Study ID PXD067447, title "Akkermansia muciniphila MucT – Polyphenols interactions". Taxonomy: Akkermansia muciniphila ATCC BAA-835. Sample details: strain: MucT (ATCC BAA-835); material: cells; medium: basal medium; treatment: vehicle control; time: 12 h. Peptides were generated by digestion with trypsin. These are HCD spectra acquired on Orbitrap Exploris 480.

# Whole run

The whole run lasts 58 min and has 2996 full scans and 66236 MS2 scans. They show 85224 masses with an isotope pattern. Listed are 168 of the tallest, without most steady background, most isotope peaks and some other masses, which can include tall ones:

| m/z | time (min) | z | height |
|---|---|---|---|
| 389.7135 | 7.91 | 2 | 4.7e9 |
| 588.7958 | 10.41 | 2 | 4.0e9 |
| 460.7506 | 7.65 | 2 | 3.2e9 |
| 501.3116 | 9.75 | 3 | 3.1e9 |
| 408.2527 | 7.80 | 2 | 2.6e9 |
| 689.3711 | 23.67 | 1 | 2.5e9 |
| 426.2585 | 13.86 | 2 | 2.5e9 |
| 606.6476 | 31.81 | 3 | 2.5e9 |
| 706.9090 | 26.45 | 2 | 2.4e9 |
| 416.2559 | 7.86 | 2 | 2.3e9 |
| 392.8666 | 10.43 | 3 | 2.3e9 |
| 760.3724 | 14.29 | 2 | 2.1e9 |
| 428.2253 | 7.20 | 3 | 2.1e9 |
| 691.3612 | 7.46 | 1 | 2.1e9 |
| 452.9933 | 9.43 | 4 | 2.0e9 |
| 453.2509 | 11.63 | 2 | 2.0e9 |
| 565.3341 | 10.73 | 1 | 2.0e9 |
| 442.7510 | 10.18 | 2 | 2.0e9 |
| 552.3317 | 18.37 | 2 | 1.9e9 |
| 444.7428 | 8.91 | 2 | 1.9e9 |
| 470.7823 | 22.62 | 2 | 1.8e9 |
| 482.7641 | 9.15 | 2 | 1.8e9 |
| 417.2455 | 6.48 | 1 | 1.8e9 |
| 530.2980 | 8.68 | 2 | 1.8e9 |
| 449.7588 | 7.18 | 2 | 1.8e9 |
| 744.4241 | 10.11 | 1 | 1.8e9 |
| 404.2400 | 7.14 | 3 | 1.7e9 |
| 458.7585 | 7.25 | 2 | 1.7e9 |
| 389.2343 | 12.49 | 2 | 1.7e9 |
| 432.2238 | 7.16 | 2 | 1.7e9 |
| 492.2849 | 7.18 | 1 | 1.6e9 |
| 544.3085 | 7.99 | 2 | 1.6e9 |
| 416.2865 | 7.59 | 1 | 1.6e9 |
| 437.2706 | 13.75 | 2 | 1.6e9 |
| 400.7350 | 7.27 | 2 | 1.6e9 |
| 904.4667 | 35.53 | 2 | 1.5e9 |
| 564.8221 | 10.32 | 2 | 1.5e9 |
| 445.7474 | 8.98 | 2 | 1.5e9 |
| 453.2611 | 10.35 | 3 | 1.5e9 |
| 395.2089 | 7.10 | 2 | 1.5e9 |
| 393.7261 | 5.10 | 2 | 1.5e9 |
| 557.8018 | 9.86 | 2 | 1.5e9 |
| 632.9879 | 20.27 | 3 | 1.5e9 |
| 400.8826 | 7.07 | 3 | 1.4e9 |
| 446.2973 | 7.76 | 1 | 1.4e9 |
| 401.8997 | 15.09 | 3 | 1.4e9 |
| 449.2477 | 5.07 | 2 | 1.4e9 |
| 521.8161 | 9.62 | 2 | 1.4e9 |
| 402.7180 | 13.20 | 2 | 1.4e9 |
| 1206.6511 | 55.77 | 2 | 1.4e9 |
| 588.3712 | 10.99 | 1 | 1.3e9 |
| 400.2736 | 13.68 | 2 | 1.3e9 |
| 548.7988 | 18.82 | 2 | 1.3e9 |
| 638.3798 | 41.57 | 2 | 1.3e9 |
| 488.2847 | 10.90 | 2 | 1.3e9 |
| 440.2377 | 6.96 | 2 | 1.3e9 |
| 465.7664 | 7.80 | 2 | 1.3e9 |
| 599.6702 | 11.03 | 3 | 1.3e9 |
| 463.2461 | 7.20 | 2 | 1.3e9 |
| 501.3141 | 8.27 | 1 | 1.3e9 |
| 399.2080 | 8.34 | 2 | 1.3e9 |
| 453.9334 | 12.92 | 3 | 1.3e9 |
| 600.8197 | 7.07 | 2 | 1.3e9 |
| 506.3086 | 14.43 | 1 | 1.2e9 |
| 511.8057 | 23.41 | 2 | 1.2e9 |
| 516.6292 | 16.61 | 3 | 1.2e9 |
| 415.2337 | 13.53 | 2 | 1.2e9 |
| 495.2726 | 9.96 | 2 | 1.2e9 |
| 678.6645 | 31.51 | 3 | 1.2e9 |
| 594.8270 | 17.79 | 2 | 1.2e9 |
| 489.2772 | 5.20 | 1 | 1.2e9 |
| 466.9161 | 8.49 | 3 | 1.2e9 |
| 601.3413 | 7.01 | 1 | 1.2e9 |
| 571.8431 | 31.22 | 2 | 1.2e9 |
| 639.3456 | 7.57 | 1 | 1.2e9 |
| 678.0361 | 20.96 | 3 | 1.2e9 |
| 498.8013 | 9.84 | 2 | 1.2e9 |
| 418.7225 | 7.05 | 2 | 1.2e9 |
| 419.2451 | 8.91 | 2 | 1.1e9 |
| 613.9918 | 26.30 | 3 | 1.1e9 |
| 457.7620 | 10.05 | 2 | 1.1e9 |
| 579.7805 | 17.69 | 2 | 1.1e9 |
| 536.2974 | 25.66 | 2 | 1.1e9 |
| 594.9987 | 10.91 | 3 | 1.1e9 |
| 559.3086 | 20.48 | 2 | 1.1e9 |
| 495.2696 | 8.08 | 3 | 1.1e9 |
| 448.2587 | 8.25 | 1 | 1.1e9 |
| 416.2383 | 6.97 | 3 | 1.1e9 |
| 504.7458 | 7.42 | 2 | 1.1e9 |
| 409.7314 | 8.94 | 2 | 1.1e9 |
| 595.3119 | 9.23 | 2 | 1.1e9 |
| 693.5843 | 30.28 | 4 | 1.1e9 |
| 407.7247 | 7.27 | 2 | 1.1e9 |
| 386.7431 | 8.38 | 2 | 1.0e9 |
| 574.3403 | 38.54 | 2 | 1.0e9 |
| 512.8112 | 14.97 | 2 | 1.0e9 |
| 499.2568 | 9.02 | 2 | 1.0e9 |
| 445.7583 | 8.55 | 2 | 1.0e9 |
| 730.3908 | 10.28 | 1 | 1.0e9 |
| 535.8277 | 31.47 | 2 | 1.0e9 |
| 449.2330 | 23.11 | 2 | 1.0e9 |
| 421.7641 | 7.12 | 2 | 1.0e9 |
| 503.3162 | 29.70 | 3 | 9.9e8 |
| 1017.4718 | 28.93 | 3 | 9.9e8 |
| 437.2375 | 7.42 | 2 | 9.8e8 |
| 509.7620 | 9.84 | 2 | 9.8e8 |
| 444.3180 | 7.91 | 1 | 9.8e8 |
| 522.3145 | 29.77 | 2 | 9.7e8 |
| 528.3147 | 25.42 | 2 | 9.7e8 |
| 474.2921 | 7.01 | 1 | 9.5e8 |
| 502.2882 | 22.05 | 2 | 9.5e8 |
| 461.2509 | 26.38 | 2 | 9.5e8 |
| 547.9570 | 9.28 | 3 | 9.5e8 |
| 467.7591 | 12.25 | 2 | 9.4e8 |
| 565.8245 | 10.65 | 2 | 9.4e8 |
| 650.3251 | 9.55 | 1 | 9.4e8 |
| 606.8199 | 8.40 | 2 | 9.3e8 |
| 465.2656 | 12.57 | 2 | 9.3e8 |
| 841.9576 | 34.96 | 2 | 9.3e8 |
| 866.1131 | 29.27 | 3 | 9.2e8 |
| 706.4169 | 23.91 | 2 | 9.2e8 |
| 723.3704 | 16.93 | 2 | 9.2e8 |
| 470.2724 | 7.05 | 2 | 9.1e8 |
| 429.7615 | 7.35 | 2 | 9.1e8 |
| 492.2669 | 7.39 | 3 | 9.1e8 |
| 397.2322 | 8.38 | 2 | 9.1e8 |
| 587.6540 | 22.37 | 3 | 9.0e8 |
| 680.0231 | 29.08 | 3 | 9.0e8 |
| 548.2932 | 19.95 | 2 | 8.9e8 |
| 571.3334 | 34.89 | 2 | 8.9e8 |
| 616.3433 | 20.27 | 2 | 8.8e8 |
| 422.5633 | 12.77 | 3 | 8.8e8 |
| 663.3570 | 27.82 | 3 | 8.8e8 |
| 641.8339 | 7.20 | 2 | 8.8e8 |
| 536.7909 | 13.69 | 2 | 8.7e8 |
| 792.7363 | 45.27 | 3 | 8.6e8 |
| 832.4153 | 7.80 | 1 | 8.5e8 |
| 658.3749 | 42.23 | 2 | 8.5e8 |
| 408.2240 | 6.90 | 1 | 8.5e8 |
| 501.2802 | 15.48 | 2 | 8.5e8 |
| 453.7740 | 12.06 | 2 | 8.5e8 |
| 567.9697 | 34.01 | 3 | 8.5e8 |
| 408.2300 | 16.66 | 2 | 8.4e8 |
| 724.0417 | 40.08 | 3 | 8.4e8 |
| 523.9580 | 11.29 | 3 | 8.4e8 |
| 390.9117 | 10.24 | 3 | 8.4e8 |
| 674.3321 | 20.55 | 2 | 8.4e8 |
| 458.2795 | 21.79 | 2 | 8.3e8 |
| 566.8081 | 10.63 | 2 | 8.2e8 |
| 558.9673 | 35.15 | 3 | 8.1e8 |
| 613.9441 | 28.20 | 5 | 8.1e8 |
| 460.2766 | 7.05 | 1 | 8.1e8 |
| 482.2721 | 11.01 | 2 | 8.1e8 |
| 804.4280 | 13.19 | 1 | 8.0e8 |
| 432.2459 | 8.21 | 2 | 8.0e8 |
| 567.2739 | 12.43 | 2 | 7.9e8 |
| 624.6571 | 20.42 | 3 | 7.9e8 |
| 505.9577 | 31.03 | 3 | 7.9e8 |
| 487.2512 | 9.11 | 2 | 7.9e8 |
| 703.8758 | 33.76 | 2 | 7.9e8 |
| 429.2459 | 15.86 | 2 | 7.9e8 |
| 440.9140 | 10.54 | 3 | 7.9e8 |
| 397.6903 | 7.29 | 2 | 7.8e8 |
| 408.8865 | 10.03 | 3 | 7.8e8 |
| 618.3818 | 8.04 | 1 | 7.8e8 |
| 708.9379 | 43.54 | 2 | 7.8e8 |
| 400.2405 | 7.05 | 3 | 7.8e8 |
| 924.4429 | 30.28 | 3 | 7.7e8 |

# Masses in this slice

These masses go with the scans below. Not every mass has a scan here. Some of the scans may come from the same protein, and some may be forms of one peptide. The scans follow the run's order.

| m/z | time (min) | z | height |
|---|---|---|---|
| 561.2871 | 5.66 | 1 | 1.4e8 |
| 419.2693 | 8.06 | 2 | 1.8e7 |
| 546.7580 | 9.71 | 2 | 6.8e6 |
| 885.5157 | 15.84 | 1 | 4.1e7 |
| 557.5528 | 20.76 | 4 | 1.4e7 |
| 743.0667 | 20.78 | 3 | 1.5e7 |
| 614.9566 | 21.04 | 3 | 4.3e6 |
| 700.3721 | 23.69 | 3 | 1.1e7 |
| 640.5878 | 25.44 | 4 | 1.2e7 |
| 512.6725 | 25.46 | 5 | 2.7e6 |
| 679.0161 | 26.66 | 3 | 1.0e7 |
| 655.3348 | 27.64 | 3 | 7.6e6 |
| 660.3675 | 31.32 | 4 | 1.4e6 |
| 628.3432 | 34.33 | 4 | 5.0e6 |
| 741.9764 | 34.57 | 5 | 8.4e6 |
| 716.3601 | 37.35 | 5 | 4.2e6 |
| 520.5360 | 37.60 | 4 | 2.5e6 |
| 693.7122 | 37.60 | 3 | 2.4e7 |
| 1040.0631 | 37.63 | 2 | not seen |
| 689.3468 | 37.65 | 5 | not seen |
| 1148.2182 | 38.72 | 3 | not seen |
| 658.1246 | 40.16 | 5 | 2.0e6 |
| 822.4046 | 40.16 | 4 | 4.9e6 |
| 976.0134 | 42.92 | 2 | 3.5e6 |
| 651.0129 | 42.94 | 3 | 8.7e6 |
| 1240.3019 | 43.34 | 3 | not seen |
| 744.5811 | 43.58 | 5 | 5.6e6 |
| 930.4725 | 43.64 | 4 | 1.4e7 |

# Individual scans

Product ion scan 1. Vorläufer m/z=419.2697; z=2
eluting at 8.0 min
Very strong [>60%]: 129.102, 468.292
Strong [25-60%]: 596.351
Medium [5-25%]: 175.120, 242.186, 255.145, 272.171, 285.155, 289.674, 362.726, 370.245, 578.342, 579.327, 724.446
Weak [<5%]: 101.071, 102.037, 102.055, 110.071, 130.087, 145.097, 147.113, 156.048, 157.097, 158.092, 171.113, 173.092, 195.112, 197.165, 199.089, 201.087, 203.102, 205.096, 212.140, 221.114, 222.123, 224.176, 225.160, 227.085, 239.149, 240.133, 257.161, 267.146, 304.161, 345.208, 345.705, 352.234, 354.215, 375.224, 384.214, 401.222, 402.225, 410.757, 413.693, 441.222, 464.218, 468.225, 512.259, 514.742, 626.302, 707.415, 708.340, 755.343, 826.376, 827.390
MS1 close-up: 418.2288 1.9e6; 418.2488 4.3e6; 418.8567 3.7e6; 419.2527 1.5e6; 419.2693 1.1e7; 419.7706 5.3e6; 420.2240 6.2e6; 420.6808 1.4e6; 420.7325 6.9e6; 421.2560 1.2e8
Leading candidate: IKQPVPR
Confidence: 99%
Alternative assignments: none
Source protein: Lipolytic protein G-D-S-L family (Amuc_0455, B2UNI1)
Peak annotations:
101.07	imm. Q
158.09	y1-NH3
175.12	y1
224.18	b2-H2O
225.16	b2-NH3
242.19	b2
255.15	y2-NH3
257.16	int KQ
272.17	y2
352.23	b3-H2O
354.22	y3-NH3
362.73	y6^2
370.25	b3
410.76	parent-NH3^2
468.29	y4
579.33	y5-NH3
596.35	y5
707.42	y6-NH3
724.45	y6

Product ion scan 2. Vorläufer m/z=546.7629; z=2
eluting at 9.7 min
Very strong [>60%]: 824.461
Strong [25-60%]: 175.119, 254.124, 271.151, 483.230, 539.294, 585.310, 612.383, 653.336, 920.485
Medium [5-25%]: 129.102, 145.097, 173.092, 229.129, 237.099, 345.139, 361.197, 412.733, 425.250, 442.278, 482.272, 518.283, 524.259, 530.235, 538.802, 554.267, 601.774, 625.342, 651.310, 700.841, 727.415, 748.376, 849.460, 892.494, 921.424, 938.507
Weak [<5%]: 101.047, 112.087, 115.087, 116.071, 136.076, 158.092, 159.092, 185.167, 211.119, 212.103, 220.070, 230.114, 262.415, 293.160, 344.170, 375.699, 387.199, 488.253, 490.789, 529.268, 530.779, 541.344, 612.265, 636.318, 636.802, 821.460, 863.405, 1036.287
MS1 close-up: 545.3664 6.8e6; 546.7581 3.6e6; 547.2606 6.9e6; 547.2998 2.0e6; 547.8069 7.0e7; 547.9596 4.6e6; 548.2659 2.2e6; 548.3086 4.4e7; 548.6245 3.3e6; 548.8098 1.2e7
Leading candidate: TAGDYPGQAGR
Confidence: 90%
Alternative assignments: none
Source protein: Lipolytic protein G-D-S-L family (Amuc_0455, B2UNI1)
Peak annotations:
112.09	imm. R-NH3
136.08	imm. Y
145.10	a2
158.09	y1-NH3
173.09	b2
175.12	y1
212.10	b3-H2O
230.11	b3
293.16	y6^2
345.14	b4
488.25	y5
585.31	y6
748.38	y7
863.41	y8

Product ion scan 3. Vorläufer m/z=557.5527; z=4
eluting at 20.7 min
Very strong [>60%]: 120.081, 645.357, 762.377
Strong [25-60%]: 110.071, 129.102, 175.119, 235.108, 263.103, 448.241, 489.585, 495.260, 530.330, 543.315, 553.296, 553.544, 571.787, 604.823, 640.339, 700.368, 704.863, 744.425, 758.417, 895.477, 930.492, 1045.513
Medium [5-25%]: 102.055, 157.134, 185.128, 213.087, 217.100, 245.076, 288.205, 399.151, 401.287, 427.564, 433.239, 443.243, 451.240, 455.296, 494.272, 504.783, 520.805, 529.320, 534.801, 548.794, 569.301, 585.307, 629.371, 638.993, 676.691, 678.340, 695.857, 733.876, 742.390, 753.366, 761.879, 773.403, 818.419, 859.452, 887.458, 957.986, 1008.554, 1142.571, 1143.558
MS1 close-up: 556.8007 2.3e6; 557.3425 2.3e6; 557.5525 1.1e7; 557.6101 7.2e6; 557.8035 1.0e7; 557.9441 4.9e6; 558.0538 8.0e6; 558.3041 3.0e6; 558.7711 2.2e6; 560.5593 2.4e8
Leading candidate: KAIAAHLKDHPDADVDELIR
Confidence: 99%
Alternative assignments: none
Source protein: Holliday junction branch migration complex subunit RuvA (ruvA, B2UKW6)
Peak annotations:
102.06	imm. E
110.07	imm. H
157.13	int AI-CO
175.12	y1
185.13	int AI
213.09	int PD
245.08	int DE
288.21	y2
399.15	int PDAD
401.29	y3
433.24	b12^3
455.30	b5
494.27	int HLKD
495.26	b14^3
530.33	y4
534.80	b10-NH3^2
543.32	b10^2
553.30	parent-NH3^4
553.54	parent-NH3^4 isotope
571.79	y10^2
638.99	y17^3
645.36	y5
676.69	y18^3
700.37	y19^3
733.88	b14-NH3^2
742.39	b14^2
744.43	y6
753.37	y13-NH3^2
761.88	y13^2
818.42	y14^2
859.45	y7
930.49	y8
957.99	y17^2
1045.51	y9
1142.57	y10
Probable second peptide in the scan: FDEAAELHEQQVVR [z=3] - b2 263.10, y5 629.37, y6 758.42, y7 895.48, y8 1008.55

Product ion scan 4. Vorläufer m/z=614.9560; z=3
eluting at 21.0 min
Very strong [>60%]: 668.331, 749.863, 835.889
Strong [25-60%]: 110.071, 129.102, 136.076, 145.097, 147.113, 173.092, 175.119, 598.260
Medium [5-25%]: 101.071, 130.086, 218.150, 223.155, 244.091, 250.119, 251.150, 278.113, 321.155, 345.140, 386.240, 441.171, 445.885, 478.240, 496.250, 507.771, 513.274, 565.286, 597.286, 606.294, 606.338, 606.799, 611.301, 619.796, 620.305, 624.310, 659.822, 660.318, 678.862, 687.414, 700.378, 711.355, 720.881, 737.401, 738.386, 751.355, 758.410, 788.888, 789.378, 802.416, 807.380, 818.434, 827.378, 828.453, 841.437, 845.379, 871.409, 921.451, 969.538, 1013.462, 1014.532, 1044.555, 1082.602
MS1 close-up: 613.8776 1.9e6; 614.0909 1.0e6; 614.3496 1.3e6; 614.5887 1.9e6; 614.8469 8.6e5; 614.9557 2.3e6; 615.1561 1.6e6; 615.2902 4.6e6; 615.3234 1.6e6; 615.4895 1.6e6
Compared with scan 2, the neutral mass is about 750.33 Da heavier. The peaks in common include that scan's b2, b4 and y1. Shifted by that mass, divided by the ion's charge: that scan's y6^2 to 668.33 (y12^2 here).
Leading candidate: TAGDYPGQAGRWYGSTR
Confidence: 90%
Alternative assignments: none
Source protein: Lipolytic protein G-D-S-L family (Amuc_0455, B2UNI1)
Peak annotations:
101.07	imm. Q
136.08	imm. Y
145.10	a2
173.09	b2
175.12	y1
244.09	int AGD
345.14	b4
659.82	y12-NH3^2
668.33	y12^2
749.86	y13^2
751.36	y6-H2O
807.38	y14^2
827.38	y15-NH3^2
835.89	y15^2
871.41	y16^2

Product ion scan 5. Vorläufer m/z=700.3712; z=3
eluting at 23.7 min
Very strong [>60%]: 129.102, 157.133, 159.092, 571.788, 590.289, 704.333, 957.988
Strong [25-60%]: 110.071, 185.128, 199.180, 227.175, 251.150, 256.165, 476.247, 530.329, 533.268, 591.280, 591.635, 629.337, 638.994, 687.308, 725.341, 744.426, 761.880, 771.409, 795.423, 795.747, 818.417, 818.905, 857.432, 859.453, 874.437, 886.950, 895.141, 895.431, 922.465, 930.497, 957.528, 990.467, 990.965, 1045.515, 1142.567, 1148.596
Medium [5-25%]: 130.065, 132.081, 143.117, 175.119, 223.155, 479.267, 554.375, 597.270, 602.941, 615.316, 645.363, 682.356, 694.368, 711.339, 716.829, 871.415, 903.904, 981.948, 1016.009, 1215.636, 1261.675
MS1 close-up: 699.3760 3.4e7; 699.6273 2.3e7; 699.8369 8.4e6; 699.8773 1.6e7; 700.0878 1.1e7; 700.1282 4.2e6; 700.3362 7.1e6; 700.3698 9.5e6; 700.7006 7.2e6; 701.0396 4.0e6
Compared with scan 3, the neutral mass is about 128.09 Da lighter. Shared peaks include scan 3's y8, y9, y10, y10^2, y13^2, y14^2, y17^2 and y17^3. Shifted by that mass, divided by the ion's charge: scan 3's b10^2 to 479.27 (b9^2 here).
Leading candidate: AIAAHLKDHPDADVDELIR
Confidence: 99%
Alternative assignments: none
Source protein: Holliday junction branch migration complex subunit RuvA (ruvA, B2UKW6)
Peak annotations:
110.07	imm. H
157.13	a2
175.12	y1
185.13	b2
256.17	b3
479.27	b9^2
530.33	y4
571.79	y10^2
615.32	y16^3
638.99	y17^3
645.36	y5
694.37	parent-H2O^3
744.43	y6
761.88	y13^2
818.42	y14^2
859.45	y7
886.95	y15^2
922.47	y16^2
930.50	y8
957.53	b9
957.99	y17^2
1045.52	y9
1142.57	y10
Probable second peptide in the scan: WGGSEKGHVNYPHWSTVGLNGGGGGTGK [z=4] - y6 476.25, y7 533.27, y8 590.29, y9 704.33, y11 874.44

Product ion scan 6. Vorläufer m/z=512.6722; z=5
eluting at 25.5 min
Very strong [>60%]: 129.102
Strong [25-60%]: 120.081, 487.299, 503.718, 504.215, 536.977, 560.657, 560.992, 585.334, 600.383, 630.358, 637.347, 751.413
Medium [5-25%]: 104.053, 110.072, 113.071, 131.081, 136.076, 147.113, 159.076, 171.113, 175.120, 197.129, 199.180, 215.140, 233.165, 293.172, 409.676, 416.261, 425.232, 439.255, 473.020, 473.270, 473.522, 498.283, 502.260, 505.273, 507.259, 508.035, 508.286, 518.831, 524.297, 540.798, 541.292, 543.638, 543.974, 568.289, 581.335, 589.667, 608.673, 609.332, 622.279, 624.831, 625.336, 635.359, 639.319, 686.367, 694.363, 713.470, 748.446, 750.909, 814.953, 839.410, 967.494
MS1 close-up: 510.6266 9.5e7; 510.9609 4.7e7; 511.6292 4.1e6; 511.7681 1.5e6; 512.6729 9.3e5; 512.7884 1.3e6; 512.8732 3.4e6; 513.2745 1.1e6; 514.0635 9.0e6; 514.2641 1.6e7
Leading candidate: KYAGSDNGSAANRPEAEKLIAAVAR
Confidence: 90%
Alternative assignments: none
Source protein: Lipolytic protein G-D-S-L family (Amuc_0455, B2UNI1)
Peak annotations:
136.08	imm. Y
175.12	y1
416.26	y4
487.30	y5
507.26	b5
536.98	y15^3
560.66	y16^3
560.99	y16^3 isotope
589.67	y17^3
600.38	y6
608.67	y18^3
622.28	b6
713.47	y7

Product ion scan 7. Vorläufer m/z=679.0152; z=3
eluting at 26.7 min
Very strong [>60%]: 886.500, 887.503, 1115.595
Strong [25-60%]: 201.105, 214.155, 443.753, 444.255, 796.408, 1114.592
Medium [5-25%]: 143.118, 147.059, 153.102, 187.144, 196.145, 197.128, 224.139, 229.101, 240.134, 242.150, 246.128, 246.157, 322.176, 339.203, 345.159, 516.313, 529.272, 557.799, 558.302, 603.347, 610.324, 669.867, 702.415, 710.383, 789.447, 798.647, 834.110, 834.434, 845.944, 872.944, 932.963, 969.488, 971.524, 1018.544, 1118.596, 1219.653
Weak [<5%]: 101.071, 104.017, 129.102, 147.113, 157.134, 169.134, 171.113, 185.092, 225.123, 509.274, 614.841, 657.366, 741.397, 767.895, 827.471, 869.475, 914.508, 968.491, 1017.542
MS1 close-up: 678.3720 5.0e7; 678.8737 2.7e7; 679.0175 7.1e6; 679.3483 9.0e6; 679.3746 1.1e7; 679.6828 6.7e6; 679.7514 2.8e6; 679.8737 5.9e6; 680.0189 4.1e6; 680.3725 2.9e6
Leading candidate: VAC(+71.04)VGDSITFGSGLKPGEAR
Confidence: 80%
Alternative assignments: none
Source protein: Lipolytic protein G-D-S-L family (Amuc_0455, B2UNI1), if the peptide is right
Peak annotations:
143.12	a2
153.10	b2-H2O
171.11	b2
246.16	y2
345.16	b3
529.27	y5
610.32	y12^2
657.37	y6
710.38	y14^2
767.90	y15^2
796.41	y16^2
827.47	y8
845.94	y17^2
914.51	y9
932.96	y18^2
968.49	y19^2
971.52	y10
1118.60	y11
1219.65	y12

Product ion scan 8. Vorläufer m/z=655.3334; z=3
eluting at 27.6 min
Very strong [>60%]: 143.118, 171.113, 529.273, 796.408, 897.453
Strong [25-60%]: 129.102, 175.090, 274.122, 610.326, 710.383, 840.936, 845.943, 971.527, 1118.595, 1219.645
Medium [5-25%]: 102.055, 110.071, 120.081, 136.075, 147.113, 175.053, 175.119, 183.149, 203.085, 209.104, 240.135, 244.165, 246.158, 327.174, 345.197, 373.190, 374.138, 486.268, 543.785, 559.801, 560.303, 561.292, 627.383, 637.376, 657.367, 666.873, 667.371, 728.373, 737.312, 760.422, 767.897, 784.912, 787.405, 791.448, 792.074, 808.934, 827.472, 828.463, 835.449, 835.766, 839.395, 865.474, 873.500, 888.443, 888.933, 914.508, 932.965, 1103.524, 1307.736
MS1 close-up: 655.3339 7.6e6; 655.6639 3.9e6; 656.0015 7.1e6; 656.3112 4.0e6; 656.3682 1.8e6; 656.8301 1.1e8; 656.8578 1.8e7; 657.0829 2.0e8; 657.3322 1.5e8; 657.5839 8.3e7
Leading candidate: VACVGDSITFGSGLKPGEAR
Confidence: 99%
Alternative assignments: none
Source protein: Lipolytic protein G-D-S-L family (Amuc_0455, B2UNI1)
Peak annotations:
102.06	imm. E
120.08	imm. F
143.12	a2
171.11	b2
175.05	int AC
175.09	int CV-CO
175.12	y1
203.09	int CV
246.16	y2
274.12	b3
345.20	a4
373.19	b4
486.27	y10^2
529.27	y5
559.80	y11^2
560.30	y11^2 isotope
610.33	y12^2
657.37	y6
666.87	y13^2
667.37	y13^2 isotope
710.38	y14^2
767.90	y15^2
787.41	y16-H2O^2
796.41	y16^2
827.47	y8
845.94	y17^2
888.44	y18-H2O^2
888.93	y18-NH3^2
897.45	y18^2
914.51	y9
932.97	y19^2
971.53	y10
1118.60	y11
1219.65	y12

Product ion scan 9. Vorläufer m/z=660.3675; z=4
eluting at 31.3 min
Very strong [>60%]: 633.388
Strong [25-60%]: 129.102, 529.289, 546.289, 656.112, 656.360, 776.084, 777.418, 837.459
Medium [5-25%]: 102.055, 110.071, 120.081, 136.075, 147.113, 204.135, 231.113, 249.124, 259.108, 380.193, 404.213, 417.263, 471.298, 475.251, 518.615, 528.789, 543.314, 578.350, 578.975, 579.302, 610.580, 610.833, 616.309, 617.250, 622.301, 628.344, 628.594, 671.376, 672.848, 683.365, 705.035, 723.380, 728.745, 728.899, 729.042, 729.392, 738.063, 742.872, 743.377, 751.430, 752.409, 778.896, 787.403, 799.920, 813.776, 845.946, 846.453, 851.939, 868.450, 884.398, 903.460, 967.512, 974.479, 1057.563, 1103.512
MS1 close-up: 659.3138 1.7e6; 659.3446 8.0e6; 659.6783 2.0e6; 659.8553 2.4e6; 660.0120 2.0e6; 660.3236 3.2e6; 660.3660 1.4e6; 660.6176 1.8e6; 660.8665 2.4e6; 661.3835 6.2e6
Against scan 3, this peptide measures about 411.26 Da heavier. Shared peaks include scan 3's b10^2. Moved by the same mass, divided by the ion's charge: that scan's y10^2 to 777.42 (y14^2 here), y13^2 to 967.51 (y17^2 here), y17^3 to 776.08 (y21^3 here), y18^3 to 813.78 (y22^3 here), y19^3 to 837.46 (y23^3 here).
Leading candidate: KAIAAHLKDHPDADVDELIRAALR
Confidence: 99%
Alternative assignments: none
Source protein: Holliday junction branch migration complex subunit RuvA (ruvA, B2UKW6)
Peak annotations:
102.06	imm. E
110.07	imm. H
471.30	y8^2
518.62	y14^3
543.31	b10^2
578.35	y10^2
610.58	y22^4
610.83	y22^4 isotope
628.34	y23^4
628.59	y23^4 isotope
656.11	parent-NH3^4
656.36	parent-NH3^4 isotope
671.38	y12^2
728.90	y13^2
752.41	y20^3
776.08	y21^3
777.42	y14^2
813.78	y22^3
837.46	y23^3
845.95	y15^2
846.45	y15^2 isotope
903.46	y16^2
967.51	y17^2

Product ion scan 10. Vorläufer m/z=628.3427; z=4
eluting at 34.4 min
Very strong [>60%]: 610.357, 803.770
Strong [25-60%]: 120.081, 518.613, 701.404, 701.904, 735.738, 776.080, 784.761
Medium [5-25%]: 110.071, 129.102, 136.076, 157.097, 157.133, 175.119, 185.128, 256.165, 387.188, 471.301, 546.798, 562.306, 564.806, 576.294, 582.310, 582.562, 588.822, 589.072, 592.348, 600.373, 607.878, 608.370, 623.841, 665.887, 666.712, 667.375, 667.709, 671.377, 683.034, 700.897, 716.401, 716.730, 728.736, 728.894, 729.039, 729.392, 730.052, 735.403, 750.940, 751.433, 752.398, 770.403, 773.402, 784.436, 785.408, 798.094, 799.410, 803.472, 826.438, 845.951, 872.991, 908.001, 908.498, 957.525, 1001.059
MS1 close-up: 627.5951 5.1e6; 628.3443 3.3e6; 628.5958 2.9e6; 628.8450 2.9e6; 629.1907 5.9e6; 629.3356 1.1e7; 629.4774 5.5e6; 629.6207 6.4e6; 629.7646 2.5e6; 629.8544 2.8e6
Compared with scan 9, this peptide measures about 128.10 Da lighter. Shared peaks include scan 9's y8^2, y12^2, y13^2, y14^3, y15^2, y20^3 and y21^3.
Leading candidate: AIAAHLKDHPDADVDELIRAALR
Confidence: 90%
Alternative assignments: none
Source protein: Holliday junction branch migration complex subunit RuvA (ruvA, B2UKW6)
Peak annotations:
110.07	imm. H
157.13	a2
175.12	y1
185.13	b2
256.17	b3
471.30	y8^2
518.61	y14^3
576.29	b11-H2O^2
582.31	y21^4
582.56	y21^4 isotope
623.84	parent-H2O^4
671.38	y12^2
683.03	y18^3
728.89	y13^2
729.39	y13^2 isotope
752.40	y20^3
776.08	y21^3
845.95	y15^2
957.53	b9

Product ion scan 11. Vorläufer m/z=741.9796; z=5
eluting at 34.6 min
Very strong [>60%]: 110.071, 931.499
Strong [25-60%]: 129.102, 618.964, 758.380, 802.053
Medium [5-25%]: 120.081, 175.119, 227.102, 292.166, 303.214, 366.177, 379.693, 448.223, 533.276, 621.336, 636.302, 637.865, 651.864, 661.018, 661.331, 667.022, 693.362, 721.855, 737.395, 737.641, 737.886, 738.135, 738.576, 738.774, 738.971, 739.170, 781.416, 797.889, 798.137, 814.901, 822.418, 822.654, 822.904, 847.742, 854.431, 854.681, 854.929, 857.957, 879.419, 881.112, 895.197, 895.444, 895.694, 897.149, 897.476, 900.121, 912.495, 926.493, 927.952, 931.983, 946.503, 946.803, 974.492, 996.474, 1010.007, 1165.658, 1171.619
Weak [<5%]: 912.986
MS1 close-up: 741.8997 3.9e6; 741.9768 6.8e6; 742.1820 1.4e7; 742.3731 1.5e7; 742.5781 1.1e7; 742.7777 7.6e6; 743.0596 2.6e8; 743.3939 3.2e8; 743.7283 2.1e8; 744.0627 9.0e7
Leading candidate: KYKVSLFDALHPLSDHPEWYVDGLHPTEQGAR
Confidence: 90%
Alternative assignments: none
Source protein: Lipolytic protein G-D-S-L family (Amuc_0455, B2UNI1)
Peak annotations:
110.07	imm. H
120.08	imm. F
175.12	y1
227.10	int PE
292.17	b2
379.69	y7^2
448.22	y8^2
533.28	y10^2
618.96	y16^3
651.86	b11^2
661.33	y6
693.36	b18^3
721.86	y13^2
738.58	parent-NH3^5
738.77	parent-NH3^5 isotope
738.97	parent-NH3^5 2nd isotope
739.17	parent-NH3^5 3rd isotope
758.38	y7
802.05	y21^3
814.90	y14^2
847.74	y22^3
857.96	b15^2
879.42	y15^2
881.11	b22^3
895.44	y8
900.12	b23^3
926.49	b16^2
927.95	y16^2
996.47	y17^2
1165.66	b10

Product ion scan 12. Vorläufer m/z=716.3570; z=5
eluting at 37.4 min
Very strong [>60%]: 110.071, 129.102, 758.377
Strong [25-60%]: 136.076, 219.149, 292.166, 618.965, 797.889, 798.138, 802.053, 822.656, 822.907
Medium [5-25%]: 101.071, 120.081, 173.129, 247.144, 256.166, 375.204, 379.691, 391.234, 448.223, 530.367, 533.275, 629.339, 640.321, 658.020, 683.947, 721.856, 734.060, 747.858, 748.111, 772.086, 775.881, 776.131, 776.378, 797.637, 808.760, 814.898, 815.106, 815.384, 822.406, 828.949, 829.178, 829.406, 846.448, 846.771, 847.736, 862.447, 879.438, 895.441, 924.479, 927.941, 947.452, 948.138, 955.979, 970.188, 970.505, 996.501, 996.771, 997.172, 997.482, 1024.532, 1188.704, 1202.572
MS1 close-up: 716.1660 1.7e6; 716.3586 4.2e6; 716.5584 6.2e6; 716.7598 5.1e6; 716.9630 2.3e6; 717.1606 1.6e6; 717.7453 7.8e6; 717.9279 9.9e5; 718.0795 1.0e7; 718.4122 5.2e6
Relative to scan 11, this peptide measures about 128.11 Da lighter. Shared peaks include that scan's y8^2, y10^2, y13^2, y14^2, y16^2, y16^3, y21^3 and y22^3. Shifted by that mass, divided by the ion's charge: scan 11's b16^2 to 862.45 (b15^2 here).
Leading candidate: YKVSLFDALHPLSDHPEWYVDGLHPTEQGAR
Confidence: 90%
Alternative assignments: none
Source protein: Lipolytic protein G-D-S-L family (Amuc_0455, B2UNI1)
Peak annotations:
101.07	imm. Q
110.07	imm. H
120.08	imm. F
136.08	imm. Y
292.17	b2
379.69	y7^2
391.23	b3
448.22	y8^2
533.28	y10^2
618.97	y16^3
640.32	y12^2
721.86	y13^2
758.38	y7
802.05	y21^3
814.90	y14^2
847.74	y22^3
862.45	b15^2
895.44	y8
924.48	b8
927.94	y16^2
947.45	y25^3
1202.57	y21^2

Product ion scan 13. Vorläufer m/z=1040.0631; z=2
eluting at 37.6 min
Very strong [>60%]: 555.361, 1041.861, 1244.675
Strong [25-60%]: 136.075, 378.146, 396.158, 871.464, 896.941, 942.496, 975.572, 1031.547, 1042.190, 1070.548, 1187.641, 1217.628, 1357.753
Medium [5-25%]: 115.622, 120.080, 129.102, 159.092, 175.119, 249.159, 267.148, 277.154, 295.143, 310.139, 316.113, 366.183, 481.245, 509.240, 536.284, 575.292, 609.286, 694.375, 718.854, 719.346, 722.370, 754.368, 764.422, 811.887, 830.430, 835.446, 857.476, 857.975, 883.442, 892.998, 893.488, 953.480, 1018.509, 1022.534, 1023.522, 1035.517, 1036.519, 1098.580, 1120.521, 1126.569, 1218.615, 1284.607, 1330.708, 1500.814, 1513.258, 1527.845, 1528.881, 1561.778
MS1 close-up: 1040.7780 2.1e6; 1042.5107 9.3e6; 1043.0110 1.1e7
Leading candidate: FFAWGLLGPDYRGPLNKK
Confidence: 90%
Alternative assignments: none
Source protein: Lipolytic protein G-D-S-L family (Amuc_0455, B2UNI1)
Peak annotations:
120.08	imm. F
129.10	y1-H2O
136.08	imm. Y
159.09	imm. W
267.15	a2
295.14	b2
366.18	b3
609.29	b5
694.38	a6
722.37	b6
764.42	y14^2
835.45	b7
857.48	y15^2
857.98	y15^2 isotope
893.00	y16^2
975.57	y8
1031.55	parent-NH3^2
1187.64	y10
1244.68	y11
1357.75	y12
1527.85	y14

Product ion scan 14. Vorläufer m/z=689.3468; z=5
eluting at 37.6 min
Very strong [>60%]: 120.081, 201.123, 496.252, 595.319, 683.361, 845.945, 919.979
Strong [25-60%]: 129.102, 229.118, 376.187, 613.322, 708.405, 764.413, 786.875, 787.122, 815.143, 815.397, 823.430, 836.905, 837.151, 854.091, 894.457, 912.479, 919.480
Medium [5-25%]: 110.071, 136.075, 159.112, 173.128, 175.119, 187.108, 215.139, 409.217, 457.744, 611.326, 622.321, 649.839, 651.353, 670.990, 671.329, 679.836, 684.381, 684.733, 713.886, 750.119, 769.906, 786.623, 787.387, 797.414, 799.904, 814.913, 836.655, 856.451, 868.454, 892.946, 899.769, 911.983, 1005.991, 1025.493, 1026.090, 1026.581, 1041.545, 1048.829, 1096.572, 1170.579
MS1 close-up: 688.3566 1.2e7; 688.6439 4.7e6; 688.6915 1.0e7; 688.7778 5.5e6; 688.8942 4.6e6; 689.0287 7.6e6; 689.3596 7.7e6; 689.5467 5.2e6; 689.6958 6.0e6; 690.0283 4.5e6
Leading candidate: VSLFDALHPLSDHPEWYVDGLHPTEQGARR
Confidence: 90%
Alternative assignments: none
Source protein: Lipolytic protein G-D-S-L family (Amuc_0455, B2UNI1)
Peak annotations:
110.07	imm. H
120.08	imm. F
136.08	imm. Y
159.11	a2
175.12	y1
187.11	b2
409.22	y7^2
457.74	y8^2
611.33	y11^2
799.90	y14^2
892.95	y15^2
899.77	y23^3
1005.99	y17^2
Probable second peptide in the scan: DLFYTKKEFADLVSYAR [z=3] - b2 229.12, b3 376.19, y4 496.25, y5 595.32, y6 708.41, y7 823.43, y10 1170.58

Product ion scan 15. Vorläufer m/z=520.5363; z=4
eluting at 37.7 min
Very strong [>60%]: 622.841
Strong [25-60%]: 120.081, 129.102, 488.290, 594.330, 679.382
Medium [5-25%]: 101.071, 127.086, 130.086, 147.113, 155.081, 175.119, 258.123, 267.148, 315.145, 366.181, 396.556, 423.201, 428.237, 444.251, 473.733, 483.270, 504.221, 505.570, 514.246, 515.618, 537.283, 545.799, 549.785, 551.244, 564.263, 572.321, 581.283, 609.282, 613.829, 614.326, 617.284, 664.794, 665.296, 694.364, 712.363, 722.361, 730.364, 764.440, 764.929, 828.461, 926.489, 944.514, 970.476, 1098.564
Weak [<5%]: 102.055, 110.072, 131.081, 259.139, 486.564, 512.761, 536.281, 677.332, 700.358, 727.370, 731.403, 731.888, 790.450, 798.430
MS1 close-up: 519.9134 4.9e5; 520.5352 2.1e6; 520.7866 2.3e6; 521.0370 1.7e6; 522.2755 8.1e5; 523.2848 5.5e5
The same neutral mass as scan 13, in a different charge state and at about the same time. Shared peaks include that scan's b3, b5, b6 and y14^2.
Leading candidate: FFAWGLLGPDYRGPLNKK
Confidence: 99%
Alternative assignments: none
Source protein: Lipolytic protein G-D-S-L family (Amuc_0455, B2UNI1)
Peak annotations:
120.08	imm. F
127.09	int GP-CO
129.10	y1-H2O
130.09	y1-NH3
147.11	y1
155.08	int GP
258.12	int AW
267.15	a2
315.15	int AWG
366.18	b3
396.56	y10^3
488.29	y8^2
545.80	y9^2
581.28	a5
594.33	y10^2
609.28	b5
613.83	y11-H2O^2
614.33	y11-NH3^2
622.84	y11^2
679.38	y12^2
712.36	b12^2
722.36	b6
764.44	y14^2

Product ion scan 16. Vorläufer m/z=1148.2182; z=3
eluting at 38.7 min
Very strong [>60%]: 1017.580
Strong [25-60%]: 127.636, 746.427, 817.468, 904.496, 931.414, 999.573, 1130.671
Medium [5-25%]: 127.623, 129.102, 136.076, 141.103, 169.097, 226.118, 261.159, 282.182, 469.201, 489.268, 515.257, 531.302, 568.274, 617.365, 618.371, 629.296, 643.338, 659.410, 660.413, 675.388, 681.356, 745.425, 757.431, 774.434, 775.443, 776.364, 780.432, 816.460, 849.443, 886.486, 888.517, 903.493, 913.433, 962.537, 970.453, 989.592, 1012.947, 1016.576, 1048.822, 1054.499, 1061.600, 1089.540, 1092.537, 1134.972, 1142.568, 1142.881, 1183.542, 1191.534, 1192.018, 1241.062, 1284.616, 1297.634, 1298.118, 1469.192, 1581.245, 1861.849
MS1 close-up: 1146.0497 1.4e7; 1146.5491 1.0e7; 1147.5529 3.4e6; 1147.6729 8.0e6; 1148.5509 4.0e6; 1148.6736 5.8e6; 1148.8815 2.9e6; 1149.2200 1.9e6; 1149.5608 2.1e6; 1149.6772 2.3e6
Leading candidate: APIPQNEVLVIDEYPMGEYTNVGHFNGPEGR
Confidence: 99%
Alternative assignments: none
Source protein: Uncharacterized protein (Amuc_0284, B2UMS0)
Peak annotations:
136.08	imm. Y
141.10	a2
169.10	b2
282.18	b3
469.20	int PQNE
515.26	y5
568.27	int PQNEV
629.30	y6
681.36	int PQNEVL
776.36	y7
849.44	b8
913.43	y8
931.41	y17^2
962.54	b9
970.45	y9
1012.95	y18^2
1054.50	y28^3
1061.60	b10
1134.97	y20^2
1183.54	y11
1191.53	y21^2
1241.06	y22^2
1284.62	y12
1581.25	y28^2
1861.85	y17

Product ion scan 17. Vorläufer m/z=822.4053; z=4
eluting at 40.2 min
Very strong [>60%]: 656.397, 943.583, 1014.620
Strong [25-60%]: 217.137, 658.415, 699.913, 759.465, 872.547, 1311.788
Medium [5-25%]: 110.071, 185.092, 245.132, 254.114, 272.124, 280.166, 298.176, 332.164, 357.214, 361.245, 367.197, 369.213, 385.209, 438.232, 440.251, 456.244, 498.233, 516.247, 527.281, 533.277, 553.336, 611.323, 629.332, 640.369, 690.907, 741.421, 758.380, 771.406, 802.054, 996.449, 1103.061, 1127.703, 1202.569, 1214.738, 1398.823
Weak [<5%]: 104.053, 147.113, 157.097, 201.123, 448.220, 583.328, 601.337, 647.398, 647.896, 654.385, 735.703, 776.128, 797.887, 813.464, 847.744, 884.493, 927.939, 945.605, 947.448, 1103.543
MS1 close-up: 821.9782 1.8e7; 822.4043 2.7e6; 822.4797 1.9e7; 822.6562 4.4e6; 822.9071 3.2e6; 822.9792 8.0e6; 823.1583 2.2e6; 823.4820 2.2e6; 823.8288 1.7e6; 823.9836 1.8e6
Against scan 14, the neutral mass is about 156.11 Da lighter. Shifted by that mass, divided by the ion's charge: scan 14's y11^2 to 533.28 (y10^2 here), y17^2 to 927.94 (y16^2 here), y23^3 to 847.74 (y22^3 here).
Leading candidate: VSLFDALHPLSDHPEWYVDGLHPTEQGAR
Confidence: 90%
Alternative assignments: none
Source protein: Lipolytic protein G-D-S-L family (Amuc_0455, B2UNI1)
Peak annotations:
110.07	imm. H
448.22	y8^2
533.28	y10^2
758.38	y7
802.05	y21^3
847.74	y22^3
927.94	y16^2
947.45	y25^3
1202.57	y21^2

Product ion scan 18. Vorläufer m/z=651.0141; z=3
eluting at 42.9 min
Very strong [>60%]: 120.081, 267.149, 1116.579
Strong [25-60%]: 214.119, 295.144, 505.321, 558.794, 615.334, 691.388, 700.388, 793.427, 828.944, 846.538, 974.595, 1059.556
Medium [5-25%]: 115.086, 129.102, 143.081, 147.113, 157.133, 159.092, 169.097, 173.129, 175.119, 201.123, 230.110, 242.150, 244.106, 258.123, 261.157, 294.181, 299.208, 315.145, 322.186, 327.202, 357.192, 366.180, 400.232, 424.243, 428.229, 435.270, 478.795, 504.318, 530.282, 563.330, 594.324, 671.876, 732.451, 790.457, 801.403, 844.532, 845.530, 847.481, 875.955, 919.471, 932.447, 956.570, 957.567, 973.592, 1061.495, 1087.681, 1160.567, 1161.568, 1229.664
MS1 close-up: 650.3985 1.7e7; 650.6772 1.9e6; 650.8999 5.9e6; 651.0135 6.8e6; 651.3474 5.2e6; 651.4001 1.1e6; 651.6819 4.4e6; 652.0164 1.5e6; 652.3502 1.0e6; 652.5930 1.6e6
Compared with scan 13, the neutral mass is about 128.09 Da lighter. Shared peaks include that scan's b2 and b3. Moved by the same mass, divided by the ion's charge: scan 13's y8 to 847.48 (y7 here), y10 to 1059.56 (y9 here), y11 to 1116.58 (y10 here), y12 to 1229.66 (y11 here), y14^2 to 700.39 (y13^2 here).
Leading candidate: FFAWGLLGPDYRGPLNK
Confidence: 99%
Alternative assignments: none
Source protein: Lipolytic protein G-D-S-L family (Amuc_0455, B2UNI1)
Peak annotations:
120.08	imm. F
129.10	y1-H2O
147.11	y1
159.09	imm. W
244.11	int WG
258.12	int AW
261.16	y2
267.15	a2
295.14	b2
315.15	int AWG
357.19	int WGL
366.18	b3
424.24	y7^2
428.23	int AWGL
530.28	y9^2
558.79	y10^2
615.33	y11^2
671.88	y12^2
691.39	y13-H2O^2
700.39	y13^2
793.43	y14^2
828.94	y15^2
847.48	y7
1059.56	y9
1116.58	y10
1229.66	y11
Probable second peptide in the scan: AAAIQLNLPLFK [z=2] - b2 143.08, b3 214.12, y2 294.18, b4 327.20, y4 504.32, y7 844.53

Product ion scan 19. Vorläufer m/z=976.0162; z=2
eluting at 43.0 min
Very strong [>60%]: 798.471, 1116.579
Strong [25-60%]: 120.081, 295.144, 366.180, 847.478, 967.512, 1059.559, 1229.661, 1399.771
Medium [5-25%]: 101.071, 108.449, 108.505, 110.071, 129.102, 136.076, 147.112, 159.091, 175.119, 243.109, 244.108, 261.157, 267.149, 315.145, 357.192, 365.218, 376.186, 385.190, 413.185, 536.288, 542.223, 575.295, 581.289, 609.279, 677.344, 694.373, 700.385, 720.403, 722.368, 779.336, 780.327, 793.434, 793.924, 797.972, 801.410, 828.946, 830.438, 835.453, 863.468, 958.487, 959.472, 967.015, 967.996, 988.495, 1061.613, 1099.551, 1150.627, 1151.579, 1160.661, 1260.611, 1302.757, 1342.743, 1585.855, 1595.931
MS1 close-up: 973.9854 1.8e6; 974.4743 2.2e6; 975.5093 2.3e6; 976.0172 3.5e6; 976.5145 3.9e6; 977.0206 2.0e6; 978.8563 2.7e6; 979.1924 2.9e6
The same neutral mass as scan 18, in a different charge state and at about the same time. Shared peaks include scan 18's y2, y7, y9, y10, y11, y13^2, y14^2 and y15^2.
Leading candidate: FFAWGLLGPDYRGPLNK
Confidence: 99%
Alternative assignments: none
Source protein: Lipolytic protein G-D-S-L family (Amuc_0455, B2UNI1)
Peak annotations:
120.08	imm. F
129.10	y1-H2O
136.08	imm. Y
147.11	y1
159.09	imm. W
244.11	int WG
261.16	y2
267.15	a2
295.14	b2
315.15	int AWG
357.19	int WGL
366.18	b3
581.29	a5
609.28	b5
694.37	a6
700.39	y13^2
722.37	b6
793.43	y14^2
828.95	y15^2
830.44	y7-NH3
835.45	b7
847.48	y7
967.02	parent-H2O^2
967.51	parent-NH3^2
1059.56	y9
1099.55	y10-NH3
1116.58	y10
1229.66	y11
1342.74	y12
1399.77	y13
1585.86	y14

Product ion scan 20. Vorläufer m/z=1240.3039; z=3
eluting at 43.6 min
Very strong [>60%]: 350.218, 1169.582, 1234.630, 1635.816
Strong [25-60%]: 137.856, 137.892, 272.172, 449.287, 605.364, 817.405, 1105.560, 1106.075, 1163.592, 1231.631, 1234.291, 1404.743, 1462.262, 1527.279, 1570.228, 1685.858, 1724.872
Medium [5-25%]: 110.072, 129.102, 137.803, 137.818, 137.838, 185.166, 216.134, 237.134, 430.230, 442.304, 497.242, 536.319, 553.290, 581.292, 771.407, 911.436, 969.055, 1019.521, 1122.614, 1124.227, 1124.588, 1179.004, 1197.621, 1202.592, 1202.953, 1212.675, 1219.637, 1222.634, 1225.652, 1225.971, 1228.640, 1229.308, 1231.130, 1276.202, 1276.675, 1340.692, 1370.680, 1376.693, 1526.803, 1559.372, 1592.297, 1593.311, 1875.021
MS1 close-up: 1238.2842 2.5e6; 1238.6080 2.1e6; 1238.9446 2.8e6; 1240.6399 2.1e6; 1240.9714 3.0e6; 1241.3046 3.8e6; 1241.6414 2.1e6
Leading candidate: IVHVSMEDKELIDYFTKEAAAMGGNTVVIREPR
Confidence: 90%
Alternative assignments: none
Source protein: Uncharacterized protein (Amuc_0284, B2UMS0)
Peak annotations:
110.07	imm. H
185.17	a2
272.17	y2
350.22	b3
430.23	int TKEA
449.29	b4
536.32	b5
771.41	y15^2
911.44	b8
1105.56	y20^2
1169.58	y31^3
1219.64	y22^2
1234.29	parent-H2O^3
1234.63	parent-NH3^3
1340.69	y24^2
1404.74	y25^2
1462.26	y26^2
1526.80	y27^2
1592.30	y28^2
1635.82	y29^2

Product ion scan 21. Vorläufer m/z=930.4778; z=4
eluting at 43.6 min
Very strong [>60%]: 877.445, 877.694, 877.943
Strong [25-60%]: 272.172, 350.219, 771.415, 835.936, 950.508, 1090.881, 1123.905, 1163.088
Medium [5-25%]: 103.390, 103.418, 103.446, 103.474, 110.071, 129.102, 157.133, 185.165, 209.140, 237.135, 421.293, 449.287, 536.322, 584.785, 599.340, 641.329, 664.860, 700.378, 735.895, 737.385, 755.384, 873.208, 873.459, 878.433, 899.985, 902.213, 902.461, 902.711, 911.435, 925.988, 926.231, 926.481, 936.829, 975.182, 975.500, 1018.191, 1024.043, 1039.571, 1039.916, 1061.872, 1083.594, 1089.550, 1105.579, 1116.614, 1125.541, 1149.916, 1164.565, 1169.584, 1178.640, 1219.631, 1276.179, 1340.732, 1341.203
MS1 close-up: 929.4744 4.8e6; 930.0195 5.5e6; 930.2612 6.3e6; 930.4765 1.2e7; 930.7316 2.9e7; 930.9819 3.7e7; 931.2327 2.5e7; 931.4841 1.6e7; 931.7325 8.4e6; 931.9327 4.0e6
The same neutral mass as scan 20, in a different charge state and at about the same time. Recurring here: that scan's b4, b5, b8, y2, y15^2, y20^2, y22^2 and y31^3.
Leading candidate: IVHVSMEDKELIDYFTKEAAAMGGNTVVIREPR
Confidence: 99%
Alternative assignments: none
Source protein: Uncharacterized protein (Amuc_0284, B2UMS0)
Peak annotations:
110.07	imm. H
185.17	a2
209.14	int VH-CO
237.14	int VH
272.17	y2
350.22	b3
421.29	a4
449.29	b4
536.32	b5
584.79	b10^2
599.34	y11^2
641.33	b11^2
664.86	y12^2
700.38	y13^2
735.90	y14^2
737.39	y20^3
755.38	b13^2
771.42	y15^2
835.94	y16^2
877.45	y31^4
877.69	y31^4 isotope
877.94	y31^4 2nd isotope
899.99	y17^2
902.21	y32^4
902.46	y32^4 isotope
902.71	y32^4 2nd isotope
911.44	b8
925.99	parent-H2O^4
926.23	parent-NH3^4
926.48	parent-NH3^4 isotope
936.83	y25^3
950.51	y18^2
975.18	y26^3
1018.19	y27^3
1024.04	y19^2
1061.87	y28^3
1089.55	b18^2
1090.88	y29^3
1105.58	y20^2
1123.91	y30^3
1149.92	b31^3
1163.09	y21^2
1169.58	y31^3
1219.63	y22^2
1276.18	y23^2

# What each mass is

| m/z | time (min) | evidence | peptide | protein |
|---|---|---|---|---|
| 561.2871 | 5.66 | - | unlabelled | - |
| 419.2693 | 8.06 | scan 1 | IKQPVPR | Lipolytic protein G-D-S-L family (B2UNI1) |
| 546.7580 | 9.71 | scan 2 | TAGDYPGQAGR | Lipolytic protein G-D-S-L family (B2UNI1) |
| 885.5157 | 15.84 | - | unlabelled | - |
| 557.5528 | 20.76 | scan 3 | KAIAAHLKDHPDADVDELIR | ruvA |
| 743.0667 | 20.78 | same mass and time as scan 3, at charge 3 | KAIAAHLKDHPDADVDELIR | ruvA |
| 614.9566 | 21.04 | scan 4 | TAGDYPGQAGRWYGSTR | Lipolytic protein G-D-S-L family (B2UNI1) |
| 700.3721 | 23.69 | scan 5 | AIAAHLKDHPDADVDELIR | ruvA |
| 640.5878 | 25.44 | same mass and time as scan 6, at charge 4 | KYAGSDNGSAANRPEAEKLIAAVAR | Lipolytic protein G-D-S-L family (B2UNI1) |
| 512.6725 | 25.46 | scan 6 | KYAGSDNGSAANRPEAEKLIAAVAR | Lipolytic protein G-D-S-L family (B2UNI1) |
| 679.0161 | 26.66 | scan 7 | VAC(+71.04)VGDSITFGSGLKPGEAR (uncertain) | Lipolytic protein G-D-S-L family (B2UNI1), if the peptide is right |
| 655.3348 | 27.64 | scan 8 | VACVGDSITFGSGLKPGEAR | Lipolytic protein G-D-S-L family (B2UNI1) |
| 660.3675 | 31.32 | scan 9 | KAIAAHLKDHPDADVDELIRAALR | ruvA |
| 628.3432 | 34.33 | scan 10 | AIAAHLKDHPDADVDELIRAALR | ruvA |
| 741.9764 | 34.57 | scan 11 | KYKVSLFDALHPLSDHPEWYVDGLHPTEQGAR | Lipolytic protein G-D-S-L family (B2UNI1) |
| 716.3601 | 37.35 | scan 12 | YKVSLFDALHPLSDHPEWYVDGLHPTEQGAR | Lipolytic protein G-D-S-L family (B2UNI1) |
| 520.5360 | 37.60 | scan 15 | FFAWGLLGPDYRGPLNKK | Lipolytic protein G-D-S-L family (B2UNI1) |
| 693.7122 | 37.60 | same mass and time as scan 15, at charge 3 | FFAWGLLGPDYRGPLNKK | Lipolytic protein G-D-S-L family (B2UNI1) |
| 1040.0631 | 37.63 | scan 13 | FFAWGLLGPDYRGPLNKK | Lipolytic protein G-D-S-L family (B2UNI1) |
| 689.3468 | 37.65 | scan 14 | VSLFDALHPLSDHPEWYVDGLHPTEQGARR | Lipolytic protein G-D-S-L family (B2UNI1) |
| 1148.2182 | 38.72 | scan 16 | APIPQNEVLVIDEYPMGEYTNVGHFNGPEGR | Uncharacterized protein (B2UMS0) |
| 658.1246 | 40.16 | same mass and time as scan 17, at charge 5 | VSLFDALHPLSDHPEWYVDGLHPTEQGAR | Lipolytic protein G-D-S-L family (B2UNI1) |
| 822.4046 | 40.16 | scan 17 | VSLFDALHPLSDHPEWYVDGLHPTEQGAR | Lipolytic protein G-D-S-L family (B2UNI1) |
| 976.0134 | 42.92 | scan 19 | FFAWGLLGPDYRGPLNK | Lipolytic protein G-D-S-L family (B2UNI1) |
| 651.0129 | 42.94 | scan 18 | FFAWGLLGPDYRGPLNK | Lipolytic protein G-D-S-L family (B2UNI1) |
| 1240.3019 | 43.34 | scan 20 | IVHVSMEDKELIDYFTKEAAAMGGNTVVIREPR | Uncharacterized protein (B2UMS0) |
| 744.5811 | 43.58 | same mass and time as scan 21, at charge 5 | IVHVSMEDKELIDYFTKEAAAMGGNTVVIREPR | Uncharacterized protein (B2UMS0) |
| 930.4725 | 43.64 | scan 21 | IVHVSMEDKELIDYFTKEAAAMGGNTVVIREPR | Uncharacterized protein (B2UMS0) |

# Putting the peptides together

- Scans 1, 2, 4, 6, 8, 11, 12, 13, 14, 15, 17, 18 and 19: 11 peptides of Lipolytic protein G-D-S-L family (Amuc_0455, B2UNI1). These scans cover residues 27-46, 70-86, 137-154, 166-223 and 238-244 of its 325 residues. Scan 7 may belong here too.
- Scans 3, 5, 9 and 10: 4 peptides of Holliday junction branch migration complex subunit RuvA (ruvA, B2UKW6). These scans cover residues 194-217 of its 220 residues.
- Scans 16, 20 and 21: 2 peptides of Uncharacterized protein (Amuc_0284, B2UMS0). These scans cover residues 39-102 of its 147 residues.